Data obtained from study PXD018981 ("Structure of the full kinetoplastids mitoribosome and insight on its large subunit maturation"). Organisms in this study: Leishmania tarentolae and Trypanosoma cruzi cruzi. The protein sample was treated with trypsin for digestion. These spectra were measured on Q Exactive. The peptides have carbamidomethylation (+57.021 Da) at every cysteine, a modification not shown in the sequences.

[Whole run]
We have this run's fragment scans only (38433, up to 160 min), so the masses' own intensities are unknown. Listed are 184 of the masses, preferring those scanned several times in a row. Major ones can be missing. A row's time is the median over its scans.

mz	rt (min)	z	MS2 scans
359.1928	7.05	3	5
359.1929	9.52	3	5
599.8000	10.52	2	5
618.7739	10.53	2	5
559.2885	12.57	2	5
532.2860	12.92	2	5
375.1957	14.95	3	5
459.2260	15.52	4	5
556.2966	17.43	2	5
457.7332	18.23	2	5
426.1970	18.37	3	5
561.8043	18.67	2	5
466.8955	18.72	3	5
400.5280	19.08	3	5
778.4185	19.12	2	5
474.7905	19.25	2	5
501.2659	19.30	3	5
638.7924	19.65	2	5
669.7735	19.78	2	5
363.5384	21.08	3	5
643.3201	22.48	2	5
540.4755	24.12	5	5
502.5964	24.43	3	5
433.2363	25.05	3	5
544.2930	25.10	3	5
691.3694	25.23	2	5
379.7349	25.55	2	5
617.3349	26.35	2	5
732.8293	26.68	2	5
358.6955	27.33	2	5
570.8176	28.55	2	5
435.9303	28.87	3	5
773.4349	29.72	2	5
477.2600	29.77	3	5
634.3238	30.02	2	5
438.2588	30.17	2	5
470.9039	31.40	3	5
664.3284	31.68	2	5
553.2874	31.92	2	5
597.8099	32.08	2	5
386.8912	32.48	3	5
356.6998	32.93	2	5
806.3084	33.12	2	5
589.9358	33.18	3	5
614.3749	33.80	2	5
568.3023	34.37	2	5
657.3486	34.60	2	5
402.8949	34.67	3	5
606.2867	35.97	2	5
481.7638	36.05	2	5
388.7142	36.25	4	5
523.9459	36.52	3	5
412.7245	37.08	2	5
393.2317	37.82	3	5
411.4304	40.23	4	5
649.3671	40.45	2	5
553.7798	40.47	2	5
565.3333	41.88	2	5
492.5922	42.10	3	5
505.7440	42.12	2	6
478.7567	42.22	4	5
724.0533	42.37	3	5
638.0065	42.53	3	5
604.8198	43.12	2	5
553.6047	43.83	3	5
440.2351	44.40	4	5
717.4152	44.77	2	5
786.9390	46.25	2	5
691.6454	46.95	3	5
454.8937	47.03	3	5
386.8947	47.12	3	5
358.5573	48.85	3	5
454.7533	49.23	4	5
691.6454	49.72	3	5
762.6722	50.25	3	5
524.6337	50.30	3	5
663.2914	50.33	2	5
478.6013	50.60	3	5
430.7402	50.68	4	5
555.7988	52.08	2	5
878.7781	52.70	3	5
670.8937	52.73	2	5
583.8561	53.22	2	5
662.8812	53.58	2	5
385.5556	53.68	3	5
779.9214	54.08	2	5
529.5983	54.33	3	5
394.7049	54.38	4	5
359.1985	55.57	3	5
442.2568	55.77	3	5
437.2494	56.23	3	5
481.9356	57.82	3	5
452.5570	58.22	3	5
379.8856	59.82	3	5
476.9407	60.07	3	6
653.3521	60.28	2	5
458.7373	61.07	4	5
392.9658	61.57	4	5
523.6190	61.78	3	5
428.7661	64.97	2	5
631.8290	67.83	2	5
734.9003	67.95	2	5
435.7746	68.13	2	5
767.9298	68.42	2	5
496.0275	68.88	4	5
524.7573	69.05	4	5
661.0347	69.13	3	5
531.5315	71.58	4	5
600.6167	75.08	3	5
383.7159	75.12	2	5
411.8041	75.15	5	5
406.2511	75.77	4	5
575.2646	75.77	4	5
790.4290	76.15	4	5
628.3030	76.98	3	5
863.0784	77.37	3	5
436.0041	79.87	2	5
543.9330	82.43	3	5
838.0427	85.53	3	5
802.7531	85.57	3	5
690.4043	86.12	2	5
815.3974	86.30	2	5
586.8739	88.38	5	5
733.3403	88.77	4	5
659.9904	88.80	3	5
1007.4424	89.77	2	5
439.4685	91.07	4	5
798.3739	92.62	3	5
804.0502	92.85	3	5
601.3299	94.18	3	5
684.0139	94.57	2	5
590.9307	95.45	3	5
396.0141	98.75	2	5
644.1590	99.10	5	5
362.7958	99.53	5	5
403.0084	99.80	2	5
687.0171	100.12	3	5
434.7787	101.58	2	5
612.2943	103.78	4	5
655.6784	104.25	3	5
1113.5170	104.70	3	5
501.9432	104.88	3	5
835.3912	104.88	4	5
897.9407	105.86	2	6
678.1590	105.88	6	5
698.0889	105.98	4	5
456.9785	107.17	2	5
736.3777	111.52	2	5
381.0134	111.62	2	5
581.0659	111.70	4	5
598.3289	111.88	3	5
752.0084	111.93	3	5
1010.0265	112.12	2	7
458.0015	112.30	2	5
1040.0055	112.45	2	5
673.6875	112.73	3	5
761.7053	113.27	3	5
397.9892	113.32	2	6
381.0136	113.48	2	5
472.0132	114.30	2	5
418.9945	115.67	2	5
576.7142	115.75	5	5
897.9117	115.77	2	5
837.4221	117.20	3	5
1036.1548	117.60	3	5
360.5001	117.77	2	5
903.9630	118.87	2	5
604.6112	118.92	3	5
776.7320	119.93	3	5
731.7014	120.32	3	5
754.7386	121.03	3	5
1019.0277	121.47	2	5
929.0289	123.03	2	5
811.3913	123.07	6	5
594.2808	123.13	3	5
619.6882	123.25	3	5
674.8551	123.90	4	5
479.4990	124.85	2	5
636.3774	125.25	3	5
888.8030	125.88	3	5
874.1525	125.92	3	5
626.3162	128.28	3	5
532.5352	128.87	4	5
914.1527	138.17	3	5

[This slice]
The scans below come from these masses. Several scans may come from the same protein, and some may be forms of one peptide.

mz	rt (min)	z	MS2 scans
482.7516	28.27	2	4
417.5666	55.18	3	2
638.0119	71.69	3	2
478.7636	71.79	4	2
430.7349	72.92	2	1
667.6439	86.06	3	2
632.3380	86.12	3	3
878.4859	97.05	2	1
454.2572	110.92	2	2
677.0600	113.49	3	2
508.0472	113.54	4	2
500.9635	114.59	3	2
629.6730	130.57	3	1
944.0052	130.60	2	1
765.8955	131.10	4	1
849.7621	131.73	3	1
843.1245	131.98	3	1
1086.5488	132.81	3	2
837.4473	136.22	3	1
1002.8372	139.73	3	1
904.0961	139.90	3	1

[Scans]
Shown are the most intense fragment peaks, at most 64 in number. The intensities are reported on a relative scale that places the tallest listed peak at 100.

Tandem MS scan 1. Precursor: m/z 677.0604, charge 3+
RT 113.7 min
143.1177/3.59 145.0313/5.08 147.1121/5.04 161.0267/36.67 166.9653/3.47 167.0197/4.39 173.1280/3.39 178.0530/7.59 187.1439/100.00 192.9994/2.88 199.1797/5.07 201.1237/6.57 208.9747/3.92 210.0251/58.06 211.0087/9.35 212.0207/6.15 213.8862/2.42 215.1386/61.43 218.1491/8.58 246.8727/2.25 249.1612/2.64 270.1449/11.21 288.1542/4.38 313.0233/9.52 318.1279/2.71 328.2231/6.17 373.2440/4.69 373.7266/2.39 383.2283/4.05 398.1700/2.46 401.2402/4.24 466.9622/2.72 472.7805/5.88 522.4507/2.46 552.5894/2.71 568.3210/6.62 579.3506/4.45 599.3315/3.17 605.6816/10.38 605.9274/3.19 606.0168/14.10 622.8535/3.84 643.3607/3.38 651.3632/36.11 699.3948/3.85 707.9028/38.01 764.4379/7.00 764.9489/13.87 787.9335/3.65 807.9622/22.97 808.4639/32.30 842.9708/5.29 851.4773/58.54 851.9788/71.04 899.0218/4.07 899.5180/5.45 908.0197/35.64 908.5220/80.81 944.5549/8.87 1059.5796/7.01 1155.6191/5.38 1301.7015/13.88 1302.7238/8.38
Marked peaks: y1 = 147.1121; y2 = 218.1491; y9 = 944.5549; y9++ = 472.7805; y10 = 1059.5796; y12++ = 622.8535; y13 = 1301.7015; y13++ = 651.3632; y14++ = 707.9028; y15++ = 764.4379; y16++ = 807.9622; y17++ = 851.4773; y18++ = 908.0197; y18+++ = 605.6816; b2 = 215.1386; b3 = 328.2231; y2-NH3 = 201.1237; y4-NH3 = 401.2402; y14-NH3++ = 699.3948; y17-NH3++ = 842.9708; y18-H2O++ = 899.0218; y18-NH3++ = 899.5180; a2 = 187.1439; int(LSS-H2O) = 270.1449; int(LSS) = 288.1542; y18+++ M+1 = 606.0168; y16++ M+1 = 808.4639; y17++ M+1 = 851.9788
Hits:
* TLLSSLIGGKDAAVRETVAK - 99%

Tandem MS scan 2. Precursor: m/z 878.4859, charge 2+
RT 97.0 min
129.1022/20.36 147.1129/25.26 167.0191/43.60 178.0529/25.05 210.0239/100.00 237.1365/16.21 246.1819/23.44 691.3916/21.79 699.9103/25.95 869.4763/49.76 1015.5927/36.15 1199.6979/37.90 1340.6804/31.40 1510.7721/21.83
Marked peaks: y1 = 147.1129; y2 = 246.1819; y9 = 1015.5927; y11 = 1199.6979; y13++ = 699.9103; b12 = 1340.6804; b14 = 1510.7721; y1-H2O = 129.1022; y13-NH3++ = 691.3916; precursor-H2O++ = 869.4763
Hits:
* ELDQAALSIRQDGLVK - 90%

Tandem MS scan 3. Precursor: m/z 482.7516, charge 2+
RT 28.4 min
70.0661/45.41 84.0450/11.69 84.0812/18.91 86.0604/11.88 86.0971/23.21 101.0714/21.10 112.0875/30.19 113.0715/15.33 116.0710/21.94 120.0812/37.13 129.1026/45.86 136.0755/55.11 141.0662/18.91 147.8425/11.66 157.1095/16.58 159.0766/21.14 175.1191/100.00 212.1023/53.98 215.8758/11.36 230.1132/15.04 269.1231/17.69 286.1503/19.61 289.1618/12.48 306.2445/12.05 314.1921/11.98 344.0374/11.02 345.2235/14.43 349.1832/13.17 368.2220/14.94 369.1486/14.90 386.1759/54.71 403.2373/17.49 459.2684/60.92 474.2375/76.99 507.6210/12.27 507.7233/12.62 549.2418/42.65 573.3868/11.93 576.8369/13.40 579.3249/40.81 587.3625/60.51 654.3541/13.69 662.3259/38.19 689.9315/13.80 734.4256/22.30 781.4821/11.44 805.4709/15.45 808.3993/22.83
Marked peaks: y1 = 175.1191; y4 = 579.3249; y6 = 808.3993; b3 = 386.1759; b4 = 549.2418; b5 = 662.3259; y1-H2O = 157.1095; y2-NH3 = 286.1503; b3-NH3 = 369.1486; precursor-NH3++ = 474.2375; imm. Q-NH3 = 84.0450; imm. L/I = 86.0971; imm. Q = 101.0714; imm. R-NH3 = 112.0875; imm. Y = 136.0755
Hits:
* RNDYIQR - 80%

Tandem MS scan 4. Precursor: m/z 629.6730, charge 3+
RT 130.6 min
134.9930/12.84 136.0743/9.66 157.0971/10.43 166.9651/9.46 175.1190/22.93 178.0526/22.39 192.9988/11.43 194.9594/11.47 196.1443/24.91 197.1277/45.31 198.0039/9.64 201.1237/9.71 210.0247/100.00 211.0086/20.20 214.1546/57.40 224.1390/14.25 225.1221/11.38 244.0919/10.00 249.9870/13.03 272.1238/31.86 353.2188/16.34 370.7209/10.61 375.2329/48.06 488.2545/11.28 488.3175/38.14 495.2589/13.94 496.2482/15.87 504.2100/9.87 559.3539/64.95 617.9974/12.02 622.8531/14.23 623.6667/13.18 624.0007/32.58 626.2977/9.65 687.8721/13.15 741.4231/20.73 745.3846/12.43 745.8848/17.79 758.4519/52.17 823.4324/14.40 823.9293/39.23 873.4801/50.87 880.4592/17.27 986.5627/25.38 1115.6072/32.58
Marked peaks: y1 = 175.1190; y3 = 375.2329; y4 = 488.3175; y5 = 559.3539; y7 = 758.4519; y8 = 873.4801; y9 = 986.5627; y10 = 1115.6072; y12++ = 687.8721; y13++ = 745.3846; y15++ = 823.4324; y7-NH3 = 741.4231; y7-H2O++ = 370.7209; b2-H2O = 224.1390; b2-NH3 = 225.1221; b5-H2O = 495.2589; b6-H2O = 626.2977; a2 = 214.1546; precursor-H2O+++ = 623.6667; precursor-NH3+++ = 624.0007; int(GV) = 157.0971; int(LS) = 201.1237; int(DQ) = 244.0919; int(GVD) = 272.1238; int(DMKE) = 504.2100; y13++ M+1 = 745.8848
Hits:
* QLGVDMKELDQAALSIR - 99%

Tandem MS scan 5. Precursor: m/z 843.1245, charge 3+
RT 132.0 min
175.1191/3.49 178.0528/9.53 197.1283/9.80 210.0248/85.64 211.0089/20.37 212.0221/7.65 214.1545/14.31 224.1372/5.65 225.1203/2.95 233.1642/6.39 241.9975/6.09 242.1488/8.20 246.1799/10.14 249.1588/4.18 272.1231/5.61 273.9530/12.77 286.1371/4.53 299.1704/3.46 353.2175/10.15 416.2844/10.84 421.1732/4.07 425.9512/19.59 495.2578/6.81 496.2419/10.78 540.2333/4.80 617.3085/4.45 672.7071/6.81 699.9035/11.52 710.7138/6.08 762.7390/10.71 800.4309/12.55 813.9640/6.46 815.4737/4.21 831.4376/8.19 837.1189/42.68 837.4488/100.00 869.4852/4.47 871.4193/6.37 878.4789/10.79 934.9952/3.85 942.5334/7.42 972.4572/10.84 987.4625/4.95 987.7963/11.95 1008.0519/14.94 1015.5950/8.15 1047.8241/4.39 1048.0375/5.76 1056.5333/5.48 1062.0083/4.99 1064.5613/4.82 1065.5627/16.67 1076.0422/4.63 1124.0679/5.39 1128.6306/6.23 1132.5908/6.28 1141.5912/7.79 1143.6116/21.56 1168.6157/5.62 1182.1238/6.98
Relative to scan 4, this peptide measures about 640.35 Da heavier. Moved by the same mass, divided by the ion's charge: that scan's y1 to 815.4737 (y7 here), y3 to 1015.5950 (y9 here), y12++ to 1008.0519 (y18++ here), y13++ to 1065.5627 (y19++ here), y15++ to 1143.6116 (y21++ here).
Marked peaks: y2 = 246.1799; y4 = 416.2844; y7 = 815.4737; y9 = 1015.5950; y13++ = 699.9035; y15++ = 813.9640; y16++ = 878.4789; y17++ = 942.5334; y18++ = 1008.0519; y19++ = 1065.5627; y21++ = 1143.6116; y21+++ = 762.7390; y22+++ = 800.4309; b2 = 242.1488; b3 = 299.1704; b17++ = 934.9952; b19++ = 1056.5333; b21++ = 1141.5912; y16-H2O++ = 869.4852; b2-H2O = 224.1372; b2-NH3 = 225.1203; b5-H2O = 495.2578; b5-NH3 = 496.2419; b19-NH3++ = 1048.0375; b20-H2O++ = 1076.0422; b21-H2O++ = 1132.5908; b22-H2O++ = 1182.1238; a2 = 214.1545; precursor-H2O+++ = 837.1189; precursor-NH3+++ = 837.4488; int(GVD) = 272.1231; int(DGL) = 286.1371
Hits:
* QLGVDMKELDQAALSIRQDGLVK - 99%

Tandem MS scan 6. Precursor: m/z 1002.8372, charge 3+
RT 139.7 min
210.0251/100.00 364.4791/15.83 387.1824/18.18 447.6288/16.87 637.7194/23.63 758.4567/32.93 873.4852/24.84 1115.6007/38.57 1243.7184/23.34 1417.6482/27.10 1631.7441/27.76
Marked peaks: y7 = 758.4567; y8 = 873.4852; y10 = 1115.6007; y11 = 1243.7184; b12 = 1417.6482; b14 = 1631.7441
Hits:
* VDQSCEMLRQLGVDMKELDQAALSIR isolated at M+1 - 60%

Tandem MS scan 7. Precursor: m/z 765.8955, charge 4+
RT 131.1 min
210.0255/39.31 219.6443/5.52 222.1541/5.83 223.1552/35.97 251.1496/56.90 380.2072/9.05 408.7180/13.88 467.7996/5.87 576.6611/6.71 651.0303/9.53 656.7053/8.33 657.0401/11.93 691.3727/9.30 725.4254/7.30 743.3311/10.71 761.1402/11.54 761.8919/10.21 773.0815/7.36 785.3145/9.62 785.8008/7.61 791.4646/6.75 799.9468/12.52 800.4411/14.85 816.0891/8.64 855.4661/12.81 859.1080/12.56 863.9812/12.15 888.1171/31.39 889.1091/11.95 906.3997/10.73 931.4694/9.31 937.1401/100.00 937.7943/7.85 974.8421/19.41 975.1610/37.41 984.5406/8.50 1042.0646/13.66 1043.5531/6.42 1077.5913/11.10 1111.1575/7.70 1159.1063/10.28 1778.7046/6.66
Marked peaks: y6++ = 408.7180; y13++ = 799.9468; y14++ = 863.9812; y16++ = 984.5406; y16+++ = 656.7053; y17++ = 1042.0646; y18++ = 1077.5913; y19++ = 1159.1063; y19+++ = 773.0815; y20+++ = 816.0891; y21+++ = 859.1080; y22+++ = 888.1171; y23+++ = 937.1401; y24+++ = 974.8421; b2 = 251.1496; b6 = 743.3311; b7 = 906.3997; y11-NH3++ = 691.3727; y14-NH3++ = 855.4661; b3-H2O = 380.2072; a2 = 223.1552; precursor-H2O++++ = 761.1402; y16+++ M+1 = 657.0401; y13++ M+1 = 800.4411
Hits:
* HLFSEEYADQLQSIIAIREERELNR isolated at M+1 - 99%

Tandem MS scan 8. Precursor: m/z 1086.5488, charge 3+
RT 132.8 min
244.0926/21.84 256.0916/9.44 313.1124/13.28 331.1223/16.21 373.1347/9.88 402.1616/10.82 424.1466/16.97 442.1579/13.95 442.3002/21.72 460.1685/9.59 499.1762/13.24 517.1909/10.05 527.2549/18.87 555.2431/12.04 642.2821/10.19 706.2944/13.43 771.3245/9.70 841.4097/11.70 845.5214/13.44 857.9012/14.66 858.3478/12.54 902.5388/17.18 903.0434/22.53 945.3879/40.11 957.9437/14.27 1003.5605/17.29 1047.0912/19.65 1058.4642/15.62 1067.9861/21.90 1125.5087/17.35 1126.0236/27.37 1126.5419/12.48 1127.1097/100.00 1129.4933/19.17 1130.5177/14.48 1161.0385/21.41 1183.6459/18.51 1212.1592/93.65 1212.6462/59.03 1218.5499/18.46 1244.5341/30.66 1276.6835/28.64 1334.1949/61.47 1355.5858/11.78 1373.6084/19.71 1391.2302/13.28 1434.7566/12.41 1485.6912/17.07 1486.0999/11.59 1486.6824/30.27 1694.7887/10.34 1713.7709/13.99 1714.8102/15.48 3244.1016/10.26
Marked peaks: y4 = 442.3002; y15++ = 845.5214; y16++ = 902.5388; y18++ = 1003.5605; y19++ = 1047.0912; y20++ = 1127.1097; y21++ = 1183.6459; y22++ = 1212.1592; y23++ = 1276.6835; y24++ = 1334.1949; b7 = 706.2944; b4-H2O = 373.1347; b5-H2O = 460.1685; int(DNT-H2O) = 313.1124; int(DNT) = 331.1223; y16++ M+1 = 903.0434
Hits:
* ESSSSLDEGICSSDNTQQRPLLALLNPVVK - 90%

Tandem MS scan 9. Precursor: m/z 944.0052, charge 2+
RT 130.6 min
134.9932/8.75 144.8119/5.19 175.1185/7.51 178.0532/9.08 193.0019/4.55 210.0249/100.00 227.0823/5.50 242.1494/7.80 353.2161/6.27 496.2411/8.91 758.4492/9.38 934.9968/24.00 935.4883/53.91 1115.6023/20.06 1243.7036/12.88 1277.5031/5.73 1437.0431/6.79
The same neutral mass as scan 4, in a different charge state and at about the same time. Shared peaks include that scan's y1, y7 and y10.
Marked peaks: y1 = 175.1185; y7 = 758.4492; y10 = 1115.6023; y11 = 1243.7036; b2 = 242.1494; b5-NH3 = 496.2411; precursor-H2O++ = 934.9968; precursor-NH3++ = 935.4883
Hits:
* QLGVDMKELDQAALSIR - 90%

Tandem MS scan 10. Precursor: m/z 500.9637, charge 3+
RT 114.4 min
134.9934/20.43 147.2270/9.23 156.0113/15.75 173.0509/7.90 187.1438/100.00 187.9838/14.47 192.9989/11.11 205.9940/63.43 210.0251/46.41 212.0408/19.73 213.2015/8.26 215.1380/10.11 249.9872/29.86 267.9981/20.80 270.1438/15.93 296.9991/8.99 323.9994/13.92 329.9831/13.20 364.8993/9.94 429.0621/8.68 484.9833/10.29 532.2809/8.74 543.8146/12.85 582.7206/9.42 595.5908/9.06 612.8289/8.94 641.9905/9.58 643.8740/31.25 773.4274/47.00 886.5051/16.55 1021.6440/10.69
Against scan 1, this peptide measures about 528.29 Da lighter. Shared peaks include that scan's b2. Moved by the same mass, divided by the ion's charge: that scan's y13 to 773.4274 (y8 here), y16++ to 543.8146 (y11++ here), y18++ to 643.8740 (y13++ here).
Marked peaks: y8 = 773.4274; y9 = 886.5051; y11++ = 543.8146; y13++ = 643.8740; b2 = 215.1380; a2 = 187.1438
Hits:
* TLLSSLIGGKDAAVR - 90%

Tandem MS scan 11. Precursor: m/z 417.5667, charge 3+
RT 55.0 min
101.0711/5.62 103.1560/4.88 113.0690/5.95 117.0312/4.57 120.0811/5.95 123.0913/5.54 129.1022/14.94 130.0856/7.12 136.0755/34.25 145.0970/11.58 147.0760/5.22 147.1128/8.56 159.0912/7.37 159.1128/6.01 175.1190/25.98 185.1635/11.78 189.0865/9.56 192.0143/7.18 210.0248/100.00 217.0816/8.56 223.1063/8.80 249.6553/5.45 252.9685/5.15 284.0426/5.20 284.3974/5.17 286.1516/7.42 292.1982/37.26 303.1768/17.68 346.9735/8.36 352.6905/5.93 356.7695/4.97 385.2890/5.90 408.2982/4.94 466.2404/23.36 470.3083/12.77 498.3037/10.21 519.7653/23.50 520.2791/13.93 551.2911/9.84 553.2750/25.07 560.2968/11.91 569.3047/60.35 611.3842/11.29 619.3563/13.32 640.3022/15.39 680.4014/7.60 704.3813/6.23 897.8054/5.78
Marked peaks: y1 = 175.1190; y2 = 303.1768; y3 = 466.2404; y4 = 553.2750; y5 = 640.3022; y8++ = 519.7653; y9++ = 569.3047; b4 = 498.3037; b4++ = 249.6553; b5 = 611.3842; y2-NH3 = 286.1516; y9-H2O++ = 560.2968; b6-H2O = 680.4014; a2 = 185.1635; a4 = 470.3083; imm. Q = 101.0711; imm. Y = 136.0755
Hits:
* IVRELSSYQR - 99%

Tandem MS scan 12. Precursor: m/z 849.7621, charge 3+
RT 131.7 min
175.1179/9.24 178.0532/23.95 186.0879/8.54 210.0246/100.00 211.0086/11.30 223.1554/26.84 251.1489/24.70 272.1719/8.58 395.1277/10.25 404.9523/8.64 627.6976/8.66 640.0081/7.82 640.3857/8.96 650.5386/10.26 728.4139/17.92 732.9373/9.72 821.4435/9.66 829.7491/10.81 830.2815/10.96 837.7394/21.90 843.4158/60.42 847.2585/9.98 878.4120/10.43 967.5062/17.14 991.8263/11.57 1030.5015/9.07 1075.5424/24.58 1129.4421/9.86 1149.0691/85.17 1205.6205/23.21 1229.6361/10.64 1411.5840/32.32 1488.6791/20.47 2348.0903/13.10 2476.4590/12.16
Marked peaks: y1 = 175.1179; y12++ = 728.4139; y14++ = 821.4435; y16++ = 967.5062; y18++ = 1075.5424; y19++ = 1149.0691; y20++ = 1205.6205; b2 = 251.1489; a2 = 223.1554
Hits:
* HLFSEEYADQLQSIIAIREER - 90%

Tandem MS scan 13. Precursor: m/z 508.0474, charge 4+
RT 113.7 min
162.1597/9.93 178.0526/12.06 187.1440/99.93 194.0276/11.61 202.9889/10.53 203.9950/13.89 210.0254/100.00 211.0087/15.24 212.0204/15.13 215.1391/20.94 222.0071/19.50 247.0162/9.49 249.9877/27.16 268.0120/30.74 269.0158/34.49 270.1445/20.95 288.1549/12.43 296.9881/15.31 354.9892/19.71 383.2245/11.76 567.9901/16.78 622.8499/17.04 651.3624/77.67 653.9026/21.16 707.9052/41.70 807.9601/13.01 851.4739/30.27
Same neutral mass as scan 1, at another charge and at about the same time. Recurring here: that scan's b2, y12++, y13++, y14++, y16++ and y17++.
Marked peaks: y12++ = 622.8499; y13++ = 651.3624; y14++ = 707.9052; y16++ = 807.9601; y17++ = 851.4739; y17+++ = 567.9901; b2 = 215.1391; a2 = 187.1440; int(LSS-H2O) = 270.1445; int(LSS) = 288.1549
Hits:
* TLLSSLIGGKDAAVRETVAK - 90%

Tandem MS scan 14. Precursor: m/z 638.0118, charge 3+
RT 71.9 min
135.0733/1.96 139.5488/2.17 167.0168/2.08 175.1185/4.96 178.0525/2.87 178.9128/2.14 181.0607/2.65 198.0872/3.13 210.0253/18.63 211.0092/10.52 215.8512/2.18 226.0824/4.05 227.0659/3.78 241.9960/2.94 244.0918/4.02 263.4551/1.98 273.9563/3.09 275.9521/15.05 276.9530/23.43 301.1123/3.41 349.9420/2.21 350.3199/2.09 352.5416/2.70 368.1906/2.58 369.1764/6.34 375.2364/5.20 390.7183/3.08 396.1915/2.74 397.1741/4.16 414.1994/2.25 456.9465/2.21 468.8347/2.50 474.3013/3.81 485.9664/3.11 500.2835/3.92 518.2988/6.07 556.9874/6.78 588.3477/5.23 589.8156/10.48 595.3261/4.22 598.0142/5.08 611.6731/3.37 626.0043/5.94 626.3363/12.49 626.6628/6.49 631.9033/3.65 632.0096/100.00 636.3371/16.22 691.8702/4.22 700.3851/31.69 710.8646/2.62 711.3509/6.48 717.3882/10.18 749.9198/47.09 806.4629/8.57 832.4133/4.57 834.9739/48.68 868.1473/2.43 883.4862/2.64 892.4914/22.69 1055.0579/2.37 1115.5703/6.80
Marked peaks: y1 = 175.1185; y3 = 375.2364; y4 = 474.3013; y5 = 588.3477; y6 = 717.3882; y7 = 832.4133; y10 = 1115.5703; y11++ = 636.3371; y12++ = 700.3851; y13++ = 749.9198; y14++ = 806.4629; y15++ = 834.9739; y15+++ = 556.9874; y16++ = 892.4914; y16+++ = 595.3261; b2 = 244.0918; b3 = 301.1123; b4 = 414.1994; y12-NH3++ = 691.8702; y16-H2O++ = 883.4862; b2-H2O = 226.0824; b2-NH3 = 227.0659; b4-H2O = 396.1915; b4-NH3 = 397.1741; b7-NH3++ = 390.7183; b11-NH3++ = 589.8156; b13-H2O++ = 710.8646; b13-NH3++ = 711.3509; precursor-H2O+++ = 632.0096
Hits:
* QDGLVKRPSVDENVISR - 99%

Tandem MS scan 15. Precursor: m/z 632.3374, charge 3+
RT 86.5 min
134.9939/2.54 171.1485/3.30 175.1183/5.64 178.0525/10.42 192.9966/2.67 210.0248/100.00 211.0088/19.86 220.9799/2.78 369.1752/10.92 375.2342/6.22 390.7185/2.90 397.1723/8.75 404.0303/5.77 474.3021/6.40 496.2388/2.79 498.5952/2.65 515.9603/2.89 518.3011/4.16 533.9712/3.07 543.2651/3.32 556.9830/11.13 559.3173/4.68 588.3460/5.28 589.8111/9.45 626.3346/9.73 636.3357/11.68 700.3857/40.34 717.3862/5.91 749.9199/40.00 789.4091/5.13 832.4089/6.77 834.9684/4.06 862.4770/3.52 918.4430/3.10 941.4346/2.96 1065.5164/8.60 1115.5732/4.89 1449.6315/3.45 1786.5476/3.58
Against scan 14, this peptide measures about 17.02 Da lighter. The peaks in common include scan 14's y6, y7, y10, y11++, y12++, y13++, y15++ and y15+++. Shifted by that mass: scan 14's b4 to 397.1723.
Marked peaks: y1 = 175.1183; y3 = 375.2342; y4 = 474.3021; y5 = 588.3460; y6 = 717.3862; y7 = 832.4089; y10 = 1115.5732; y11++ = 636.3357; y12++ = 700.3857; y13++ = 749.9199; y15++ = 834.9684; y15+++ = 556.9830; b4 = 397.1723; b5 = 496.2388; b7++ = 390.7185; b11++ = 589.8111; a4 = 369.1752; precursor-H2O+++ = 626.3346
Hits:
* (-17.03)-QDGLVKRPSVDENVISR - 99%

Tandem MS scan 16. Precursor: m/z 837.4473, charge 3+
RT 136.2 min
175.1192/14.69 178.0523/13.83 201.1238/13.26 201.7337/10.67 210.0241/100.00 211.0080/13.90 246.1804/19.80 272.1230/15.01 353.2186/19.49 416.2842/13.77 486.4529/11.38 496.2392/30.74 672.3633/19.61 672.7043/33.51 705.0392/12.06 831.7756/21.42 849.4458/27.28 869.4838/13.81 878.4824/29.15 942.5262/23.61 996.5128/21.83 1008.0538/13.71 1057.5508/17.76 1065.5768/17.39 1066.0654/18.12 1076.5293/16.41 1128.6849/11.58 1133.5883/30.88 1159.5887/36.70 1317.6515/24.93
Compared with scan 5, the neutral mass is about 17.03 Da lighter. Recurring here: scan 5's y2, y4, y16++, y17++, y18++ and y19++.
Marked peaks: y2 = 246.1804; y4 = 416.2842; y10 = 1128.6849; y16++ = 878.4824; y17++ = 942.5262; y18++ = 1008.0538; y19++ = 1065.5768; b5 = 496.2392; b20++ = 1076.5293; y16-H2O++ = 869.4838; precursor-NH3+++ = 831.7756; int(GVD) = 272.1230
Hits:
* (-17.03)-QLGVDMKELDQAALSIRQDGLVK - 90%

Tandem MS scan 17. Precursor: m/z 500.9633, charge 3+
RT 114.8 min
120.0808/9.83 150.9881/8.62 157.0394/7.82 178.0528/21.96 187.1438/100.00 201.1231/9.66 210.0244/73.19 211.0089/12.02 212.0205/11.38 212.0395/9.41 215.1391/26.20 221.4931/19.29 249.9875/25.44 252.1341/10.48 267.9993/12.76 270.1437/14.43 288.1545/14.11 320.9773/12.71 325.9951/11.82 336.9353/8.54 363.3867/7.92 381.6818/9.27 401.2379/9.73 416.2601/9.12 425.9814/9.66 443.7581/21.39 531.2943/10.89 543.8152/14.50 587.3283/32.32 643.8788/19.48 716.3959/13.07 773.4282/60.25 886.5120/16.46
Same precursor as scan 10 and at about the same time. The peaks in common include that scan's b2, y8, y9, y11++ and y13++.
Marked peaks: y4 = 416.2601; y5 = 531.2943; y7 = 716.3959; y8 = 773.4282; y9 = 886.5120; y9++ = 443.7581; y11++ = 543.8152; y12++ = 587.3283; y13++ = 643.8788; b2 = 215.1391; a2 = 187.1438; int(LS) = 201.1231; int(LSS-H2O) = 270.1437; int(LSS) = 288.1545; int(LLSS) = 401.2379
Hits:
* TLLSSLIGGKDAAVR - 99%

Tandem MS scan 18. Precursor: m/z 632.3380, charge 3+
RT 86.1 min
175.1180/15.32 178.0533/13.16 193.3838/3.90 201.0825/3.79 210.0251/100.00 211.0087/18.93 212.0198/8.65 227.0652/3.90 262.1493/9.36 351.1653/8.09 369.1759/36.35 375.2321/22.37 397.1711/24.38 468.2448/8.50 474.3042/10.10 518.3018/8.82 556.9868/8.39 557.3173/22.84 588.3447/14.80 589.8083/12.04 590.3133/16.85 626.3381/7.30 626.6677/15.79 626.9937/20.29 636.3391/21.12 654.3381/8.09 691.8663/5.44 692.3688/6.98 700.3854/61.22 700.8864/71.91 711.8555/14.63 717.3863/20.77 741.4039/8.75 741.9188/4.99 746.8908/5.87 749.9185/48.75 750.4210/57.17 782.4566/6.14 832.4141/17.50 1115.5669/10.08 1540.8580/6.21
The same precursor as scan 15 and at about the same time. Recurring here: scan 15's y5, y6, y7, y10, y11++, y12++, y13++ and y15+++.
Marked peaks: y1 = 175.1180; y2 = 262.1493; y3 = 375.2321; y4 = 474.3042; y5 = 588.3447; y6 = 717.3863; y7 = 832.4141; y10 = 1115.5669; y11++ = 636.3391; y12++ = 700.3854; y13++ = 749.9185; y15+++ = 556.9868; b2 = 227.0652; b4 = 397.1711; b11++ = 589.8083; b12++ = 654.3381; y12-NH3++ = 691.8663; y13-NH3++ = 741.4039; a4 = 369.1759; precursor-H2O+++ = 626.3381; precursor-NH3+++ = 626.6677; b11++ M+1 = 590.3133; y12-NH3++ M+1 = 692.3688; y12++ M+1 = 700.8864; y13++ M+1 = 750.4210
Hits:
* (-17.03)-QDGLVKRPSVDENVISR - 99%

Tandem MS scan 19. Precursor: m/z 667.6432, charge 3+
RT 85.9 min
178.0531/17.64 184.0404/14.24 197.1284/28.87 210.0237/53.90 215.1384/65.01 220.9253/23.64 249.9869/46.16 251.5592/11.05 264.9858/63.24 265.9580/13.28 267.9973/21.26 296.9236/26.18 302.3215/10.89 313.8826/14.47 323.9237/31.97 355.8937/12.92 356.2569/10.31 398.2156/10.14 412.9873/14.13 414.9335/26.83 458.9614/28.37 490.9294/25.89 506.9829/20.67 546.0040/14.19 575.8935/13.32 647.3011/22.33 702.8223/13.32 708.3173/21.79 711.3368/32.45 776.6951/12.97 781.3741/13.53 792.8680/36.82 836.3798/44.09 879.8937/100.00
Marked peaks: y11++ = 711.3368; y12++ = 792.8680; y13++ = 836.3798; y14++ = 879.8937; b6 = 708.3173; b11++ = 647.3011; y11-NH3++ = 702.8223; a2 = 215.1384
Hits:
* ELSSYQRVDQSCEMLR - 90%

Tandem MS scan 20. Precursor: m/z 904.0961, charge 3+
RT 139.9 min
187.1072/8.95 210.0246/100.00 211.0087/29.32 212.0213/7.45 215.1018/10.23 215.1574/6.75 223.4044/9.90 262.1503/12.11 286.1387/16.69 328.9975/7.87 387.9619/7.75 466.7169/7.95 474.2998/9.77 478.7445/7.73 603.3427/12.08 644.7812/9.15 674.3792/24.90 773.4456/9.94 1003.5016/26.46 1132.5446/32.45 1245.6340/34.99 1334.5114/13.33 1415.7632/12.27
Marked peaks: y2 = 262.1503; y4 = 474.2998; y5 = 603.3427; y6 = 674.3792; y7 = 773.4456; y9 = 1003.5016; y10 = 1132.5446; y11 = 1245.6340; b2 = 215.1018; b3 = 286.1387; a2 = 187.1072
Hits:
* DVALCEAM(+15.99)NGSQGILEDDVAELVSR isolated at M+3 - 85%

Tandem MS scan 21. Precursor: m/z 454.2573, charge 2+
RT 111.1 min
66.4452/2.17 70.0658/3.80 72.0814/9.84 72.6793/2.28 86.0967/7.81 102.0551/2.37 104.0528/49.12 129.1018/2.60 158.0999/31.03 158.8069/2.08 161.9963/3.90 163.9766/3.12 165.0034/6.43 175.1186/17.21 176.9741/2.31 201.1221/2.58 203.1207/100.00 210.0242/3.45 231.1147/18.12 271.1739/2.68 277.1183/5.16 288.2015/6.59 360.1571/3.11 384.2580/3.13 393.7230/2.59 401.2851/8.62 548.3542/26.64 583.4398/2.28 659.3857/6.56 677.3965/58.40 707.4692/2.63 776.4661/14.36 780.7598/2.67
Marked peaks: y1 = 175.1186; y2 = 288.2015; y3 = 401.2851; y4 = 548.3542; y5 = 677.3965; y6 = 776.4661; b2 = 231.1147; b3 = 360.1571; y2-NH3 = 271.1739; y3-NH3 = 384.2580; y5-H2O = 659.3857; a2 = 203.1207; int(EF) = 277.1183; imm. V = 72.0814; imm. L/I = 86.0967; imm. E = 102.0551; imm. M = 104.0528
Hits:
* MVEFLLR - 99%

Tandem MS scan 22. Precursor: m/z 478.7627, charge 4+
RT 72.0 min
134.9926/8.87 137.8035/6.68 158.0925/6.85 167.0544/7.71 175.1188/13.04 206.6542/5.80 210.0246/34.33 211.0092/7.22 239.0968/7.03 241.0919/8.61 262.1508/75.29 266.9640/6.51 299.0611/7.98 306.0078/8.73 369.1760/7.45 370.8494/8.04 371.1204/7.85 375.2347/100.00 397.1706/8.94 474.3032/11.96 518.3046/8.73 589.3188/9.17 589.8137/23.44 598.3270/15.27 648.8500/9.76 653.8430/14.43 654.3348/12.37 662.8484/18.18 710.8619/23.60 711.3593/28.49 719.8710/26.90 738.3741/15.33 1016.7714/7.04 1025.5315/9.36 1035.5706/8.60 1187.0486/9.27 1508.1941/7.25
The same neutral mass as scan 14, in a different charge state and at about the same time. Recurring here: scan 14's y1, y3 and y4.
Marked peaks: y1 = 175.1188; y2 = 262.1508; y3 = 375.2347; y4 = 474.3032; b11++ = 598.3270; b12++ = 662.8484; b13++ = 719.8710; y1-NH3 = 158.0925; b4-NH3 = 397.1706; b11-H2O++ = 589.3188; b11-NH3++ = 589.8137; b12-H2O++ = 653.8430; b12-NH3++ = 654.3348; b13-H2O++ = 710.8619; b13-NH3++ = 711.3593
Hits:
* QDGLVKRPSVDENVISR - 90%

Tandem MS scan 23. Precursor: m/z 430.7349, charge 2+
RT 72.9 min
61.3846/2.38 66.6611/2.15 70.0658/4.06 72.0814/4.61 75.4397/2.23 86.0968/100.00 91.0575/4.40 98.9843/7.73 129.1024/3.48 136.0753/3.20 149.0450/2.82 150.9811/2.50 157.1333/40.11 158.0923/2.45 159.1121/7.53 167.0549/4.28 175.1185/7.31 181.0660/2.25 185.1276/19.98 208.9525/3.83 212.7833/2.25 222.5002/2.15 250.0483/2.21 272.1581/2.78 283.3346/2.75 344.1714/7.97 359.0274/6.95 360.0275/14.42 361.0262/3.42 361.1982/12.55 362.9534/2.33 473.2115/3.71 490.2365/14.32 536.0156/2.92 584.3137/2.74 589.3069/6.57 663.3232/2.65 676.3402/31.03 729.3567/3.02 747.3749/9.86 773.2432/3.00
Marked peaks: y1 = 175.1185; y2 = 361.1982; y3 = 490.2365; y4 = 589.3069; y5 = 676.3402; y6 = 747.3749; b2 = 185.1276; b3 = 272.1581; y1-NH3 = 158.0923; y2-NH3 = 344.1714; y3-NH3 = 473.2115; y6-H2O = 729.3567; a2 = 157.1333; imm. V = 72.0814; imm. L/I = 86.0968
Hits:
* LASVEWR - 99%

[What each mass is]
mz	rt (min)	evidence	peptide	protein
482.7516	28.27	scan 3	RNDYIQR (uncertain)	Uncharacterized protein (Q4DIY1), if the peptide is right
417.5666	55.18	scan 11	IVRELSSYQR	Uncharacterized protein (Q4DIY1)
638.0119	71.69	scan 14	QDGLVKRPSVDENVISR	Uncharacterized protein (Q4DIY1)
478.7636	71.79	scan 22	QDGLVKRPSVDENVISR	Uncharacterized protein (Q4DIY1)
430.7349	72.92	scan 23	LASVEWR	Uncharacterized protein (Q4DIY1)
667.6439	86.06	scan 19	ELSSYQRVDQSCEMLR	Uncharacterized protein (Q4DIY1)
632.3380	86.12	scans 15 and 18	(-17.03)-QDGLVKRPSVDENVISR	Uncharacterized protein (Q4DIY1)
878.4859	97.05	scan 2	ELDQAALSIRQDGLVK	Uncharacterized protein (Q4DIY1)
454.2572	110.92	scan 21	MVEFLLR	Uncharacterized protein (Q4DIY1)
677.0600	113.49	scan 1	TLLSSLIGGKDAAVRETVAK	Uncharacterized protein (Q4DIY1)
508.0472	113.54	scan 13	TLLSSLIGGKDAAVRETVAK	Uncharacterized protein (Q4DIY1)
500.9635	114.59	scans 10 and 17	TLLSSLIGGKDAAVR	Uncharacterized protein (Q4DIY1)
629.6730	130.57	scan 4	QLGVDMKELDQAALSIR	Uncharacterized protein (Q4DIY1)
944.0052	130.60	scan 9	QLGVDMKELDQAALSIR	Uncharacterized protein (Q4DIY1)
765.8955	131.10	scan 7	HLFSEEYADQLQSIIAIREERELNR isolated at M+1	Uncharacterized protein (Q4DIY1)
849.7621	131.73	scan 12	HLFSEEYADQLQSIIAIREER	Uncharacterized protein (Q4DIY1)
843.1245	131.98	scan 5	QLGVDMKELDQAALSIRQDGLVK	Uncharacterized protein (Q4DIY1)
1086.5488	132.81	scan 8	ESSSSLDEGICSSDNTQQRPLLALLNPVVK	Uncharacterized protein (Q4DIY1)
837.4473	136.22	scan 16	(-17.03)-QLGVDMKELDQAALSIRQDGLVK	Uncharacterized protein (Q4DIY1)
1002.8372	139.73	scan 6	VDQSCEMLRQLGVDMKELDQAALSIR isolated at M+1 (uncertain)	Uncharacterized protein (Q4DIY1), if the peptide is right
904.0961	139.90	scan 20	DVALCEAM(+15.99)NGSQGILEDDVAELVSR isolated at M+3	Uncharacterized protein (Q4DIY1)

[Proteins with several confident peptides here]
- Scans 1, 2, 4, 5, 7, 8, 9, 10, 11, 12, 13, 14, 15, 16, 17, 18, 19, 20, 21, 22 and 23: 14 peptides of Uncharacterized protein (Tc00.1047053511445.130, Q4DIY1, Trypanosoma cruzi). These scans cover residues 335-371, 378-384, 406-430, 439-458, 516-540 and 547-599 of its 874 residues. Scans 3 and 6 may belong here too.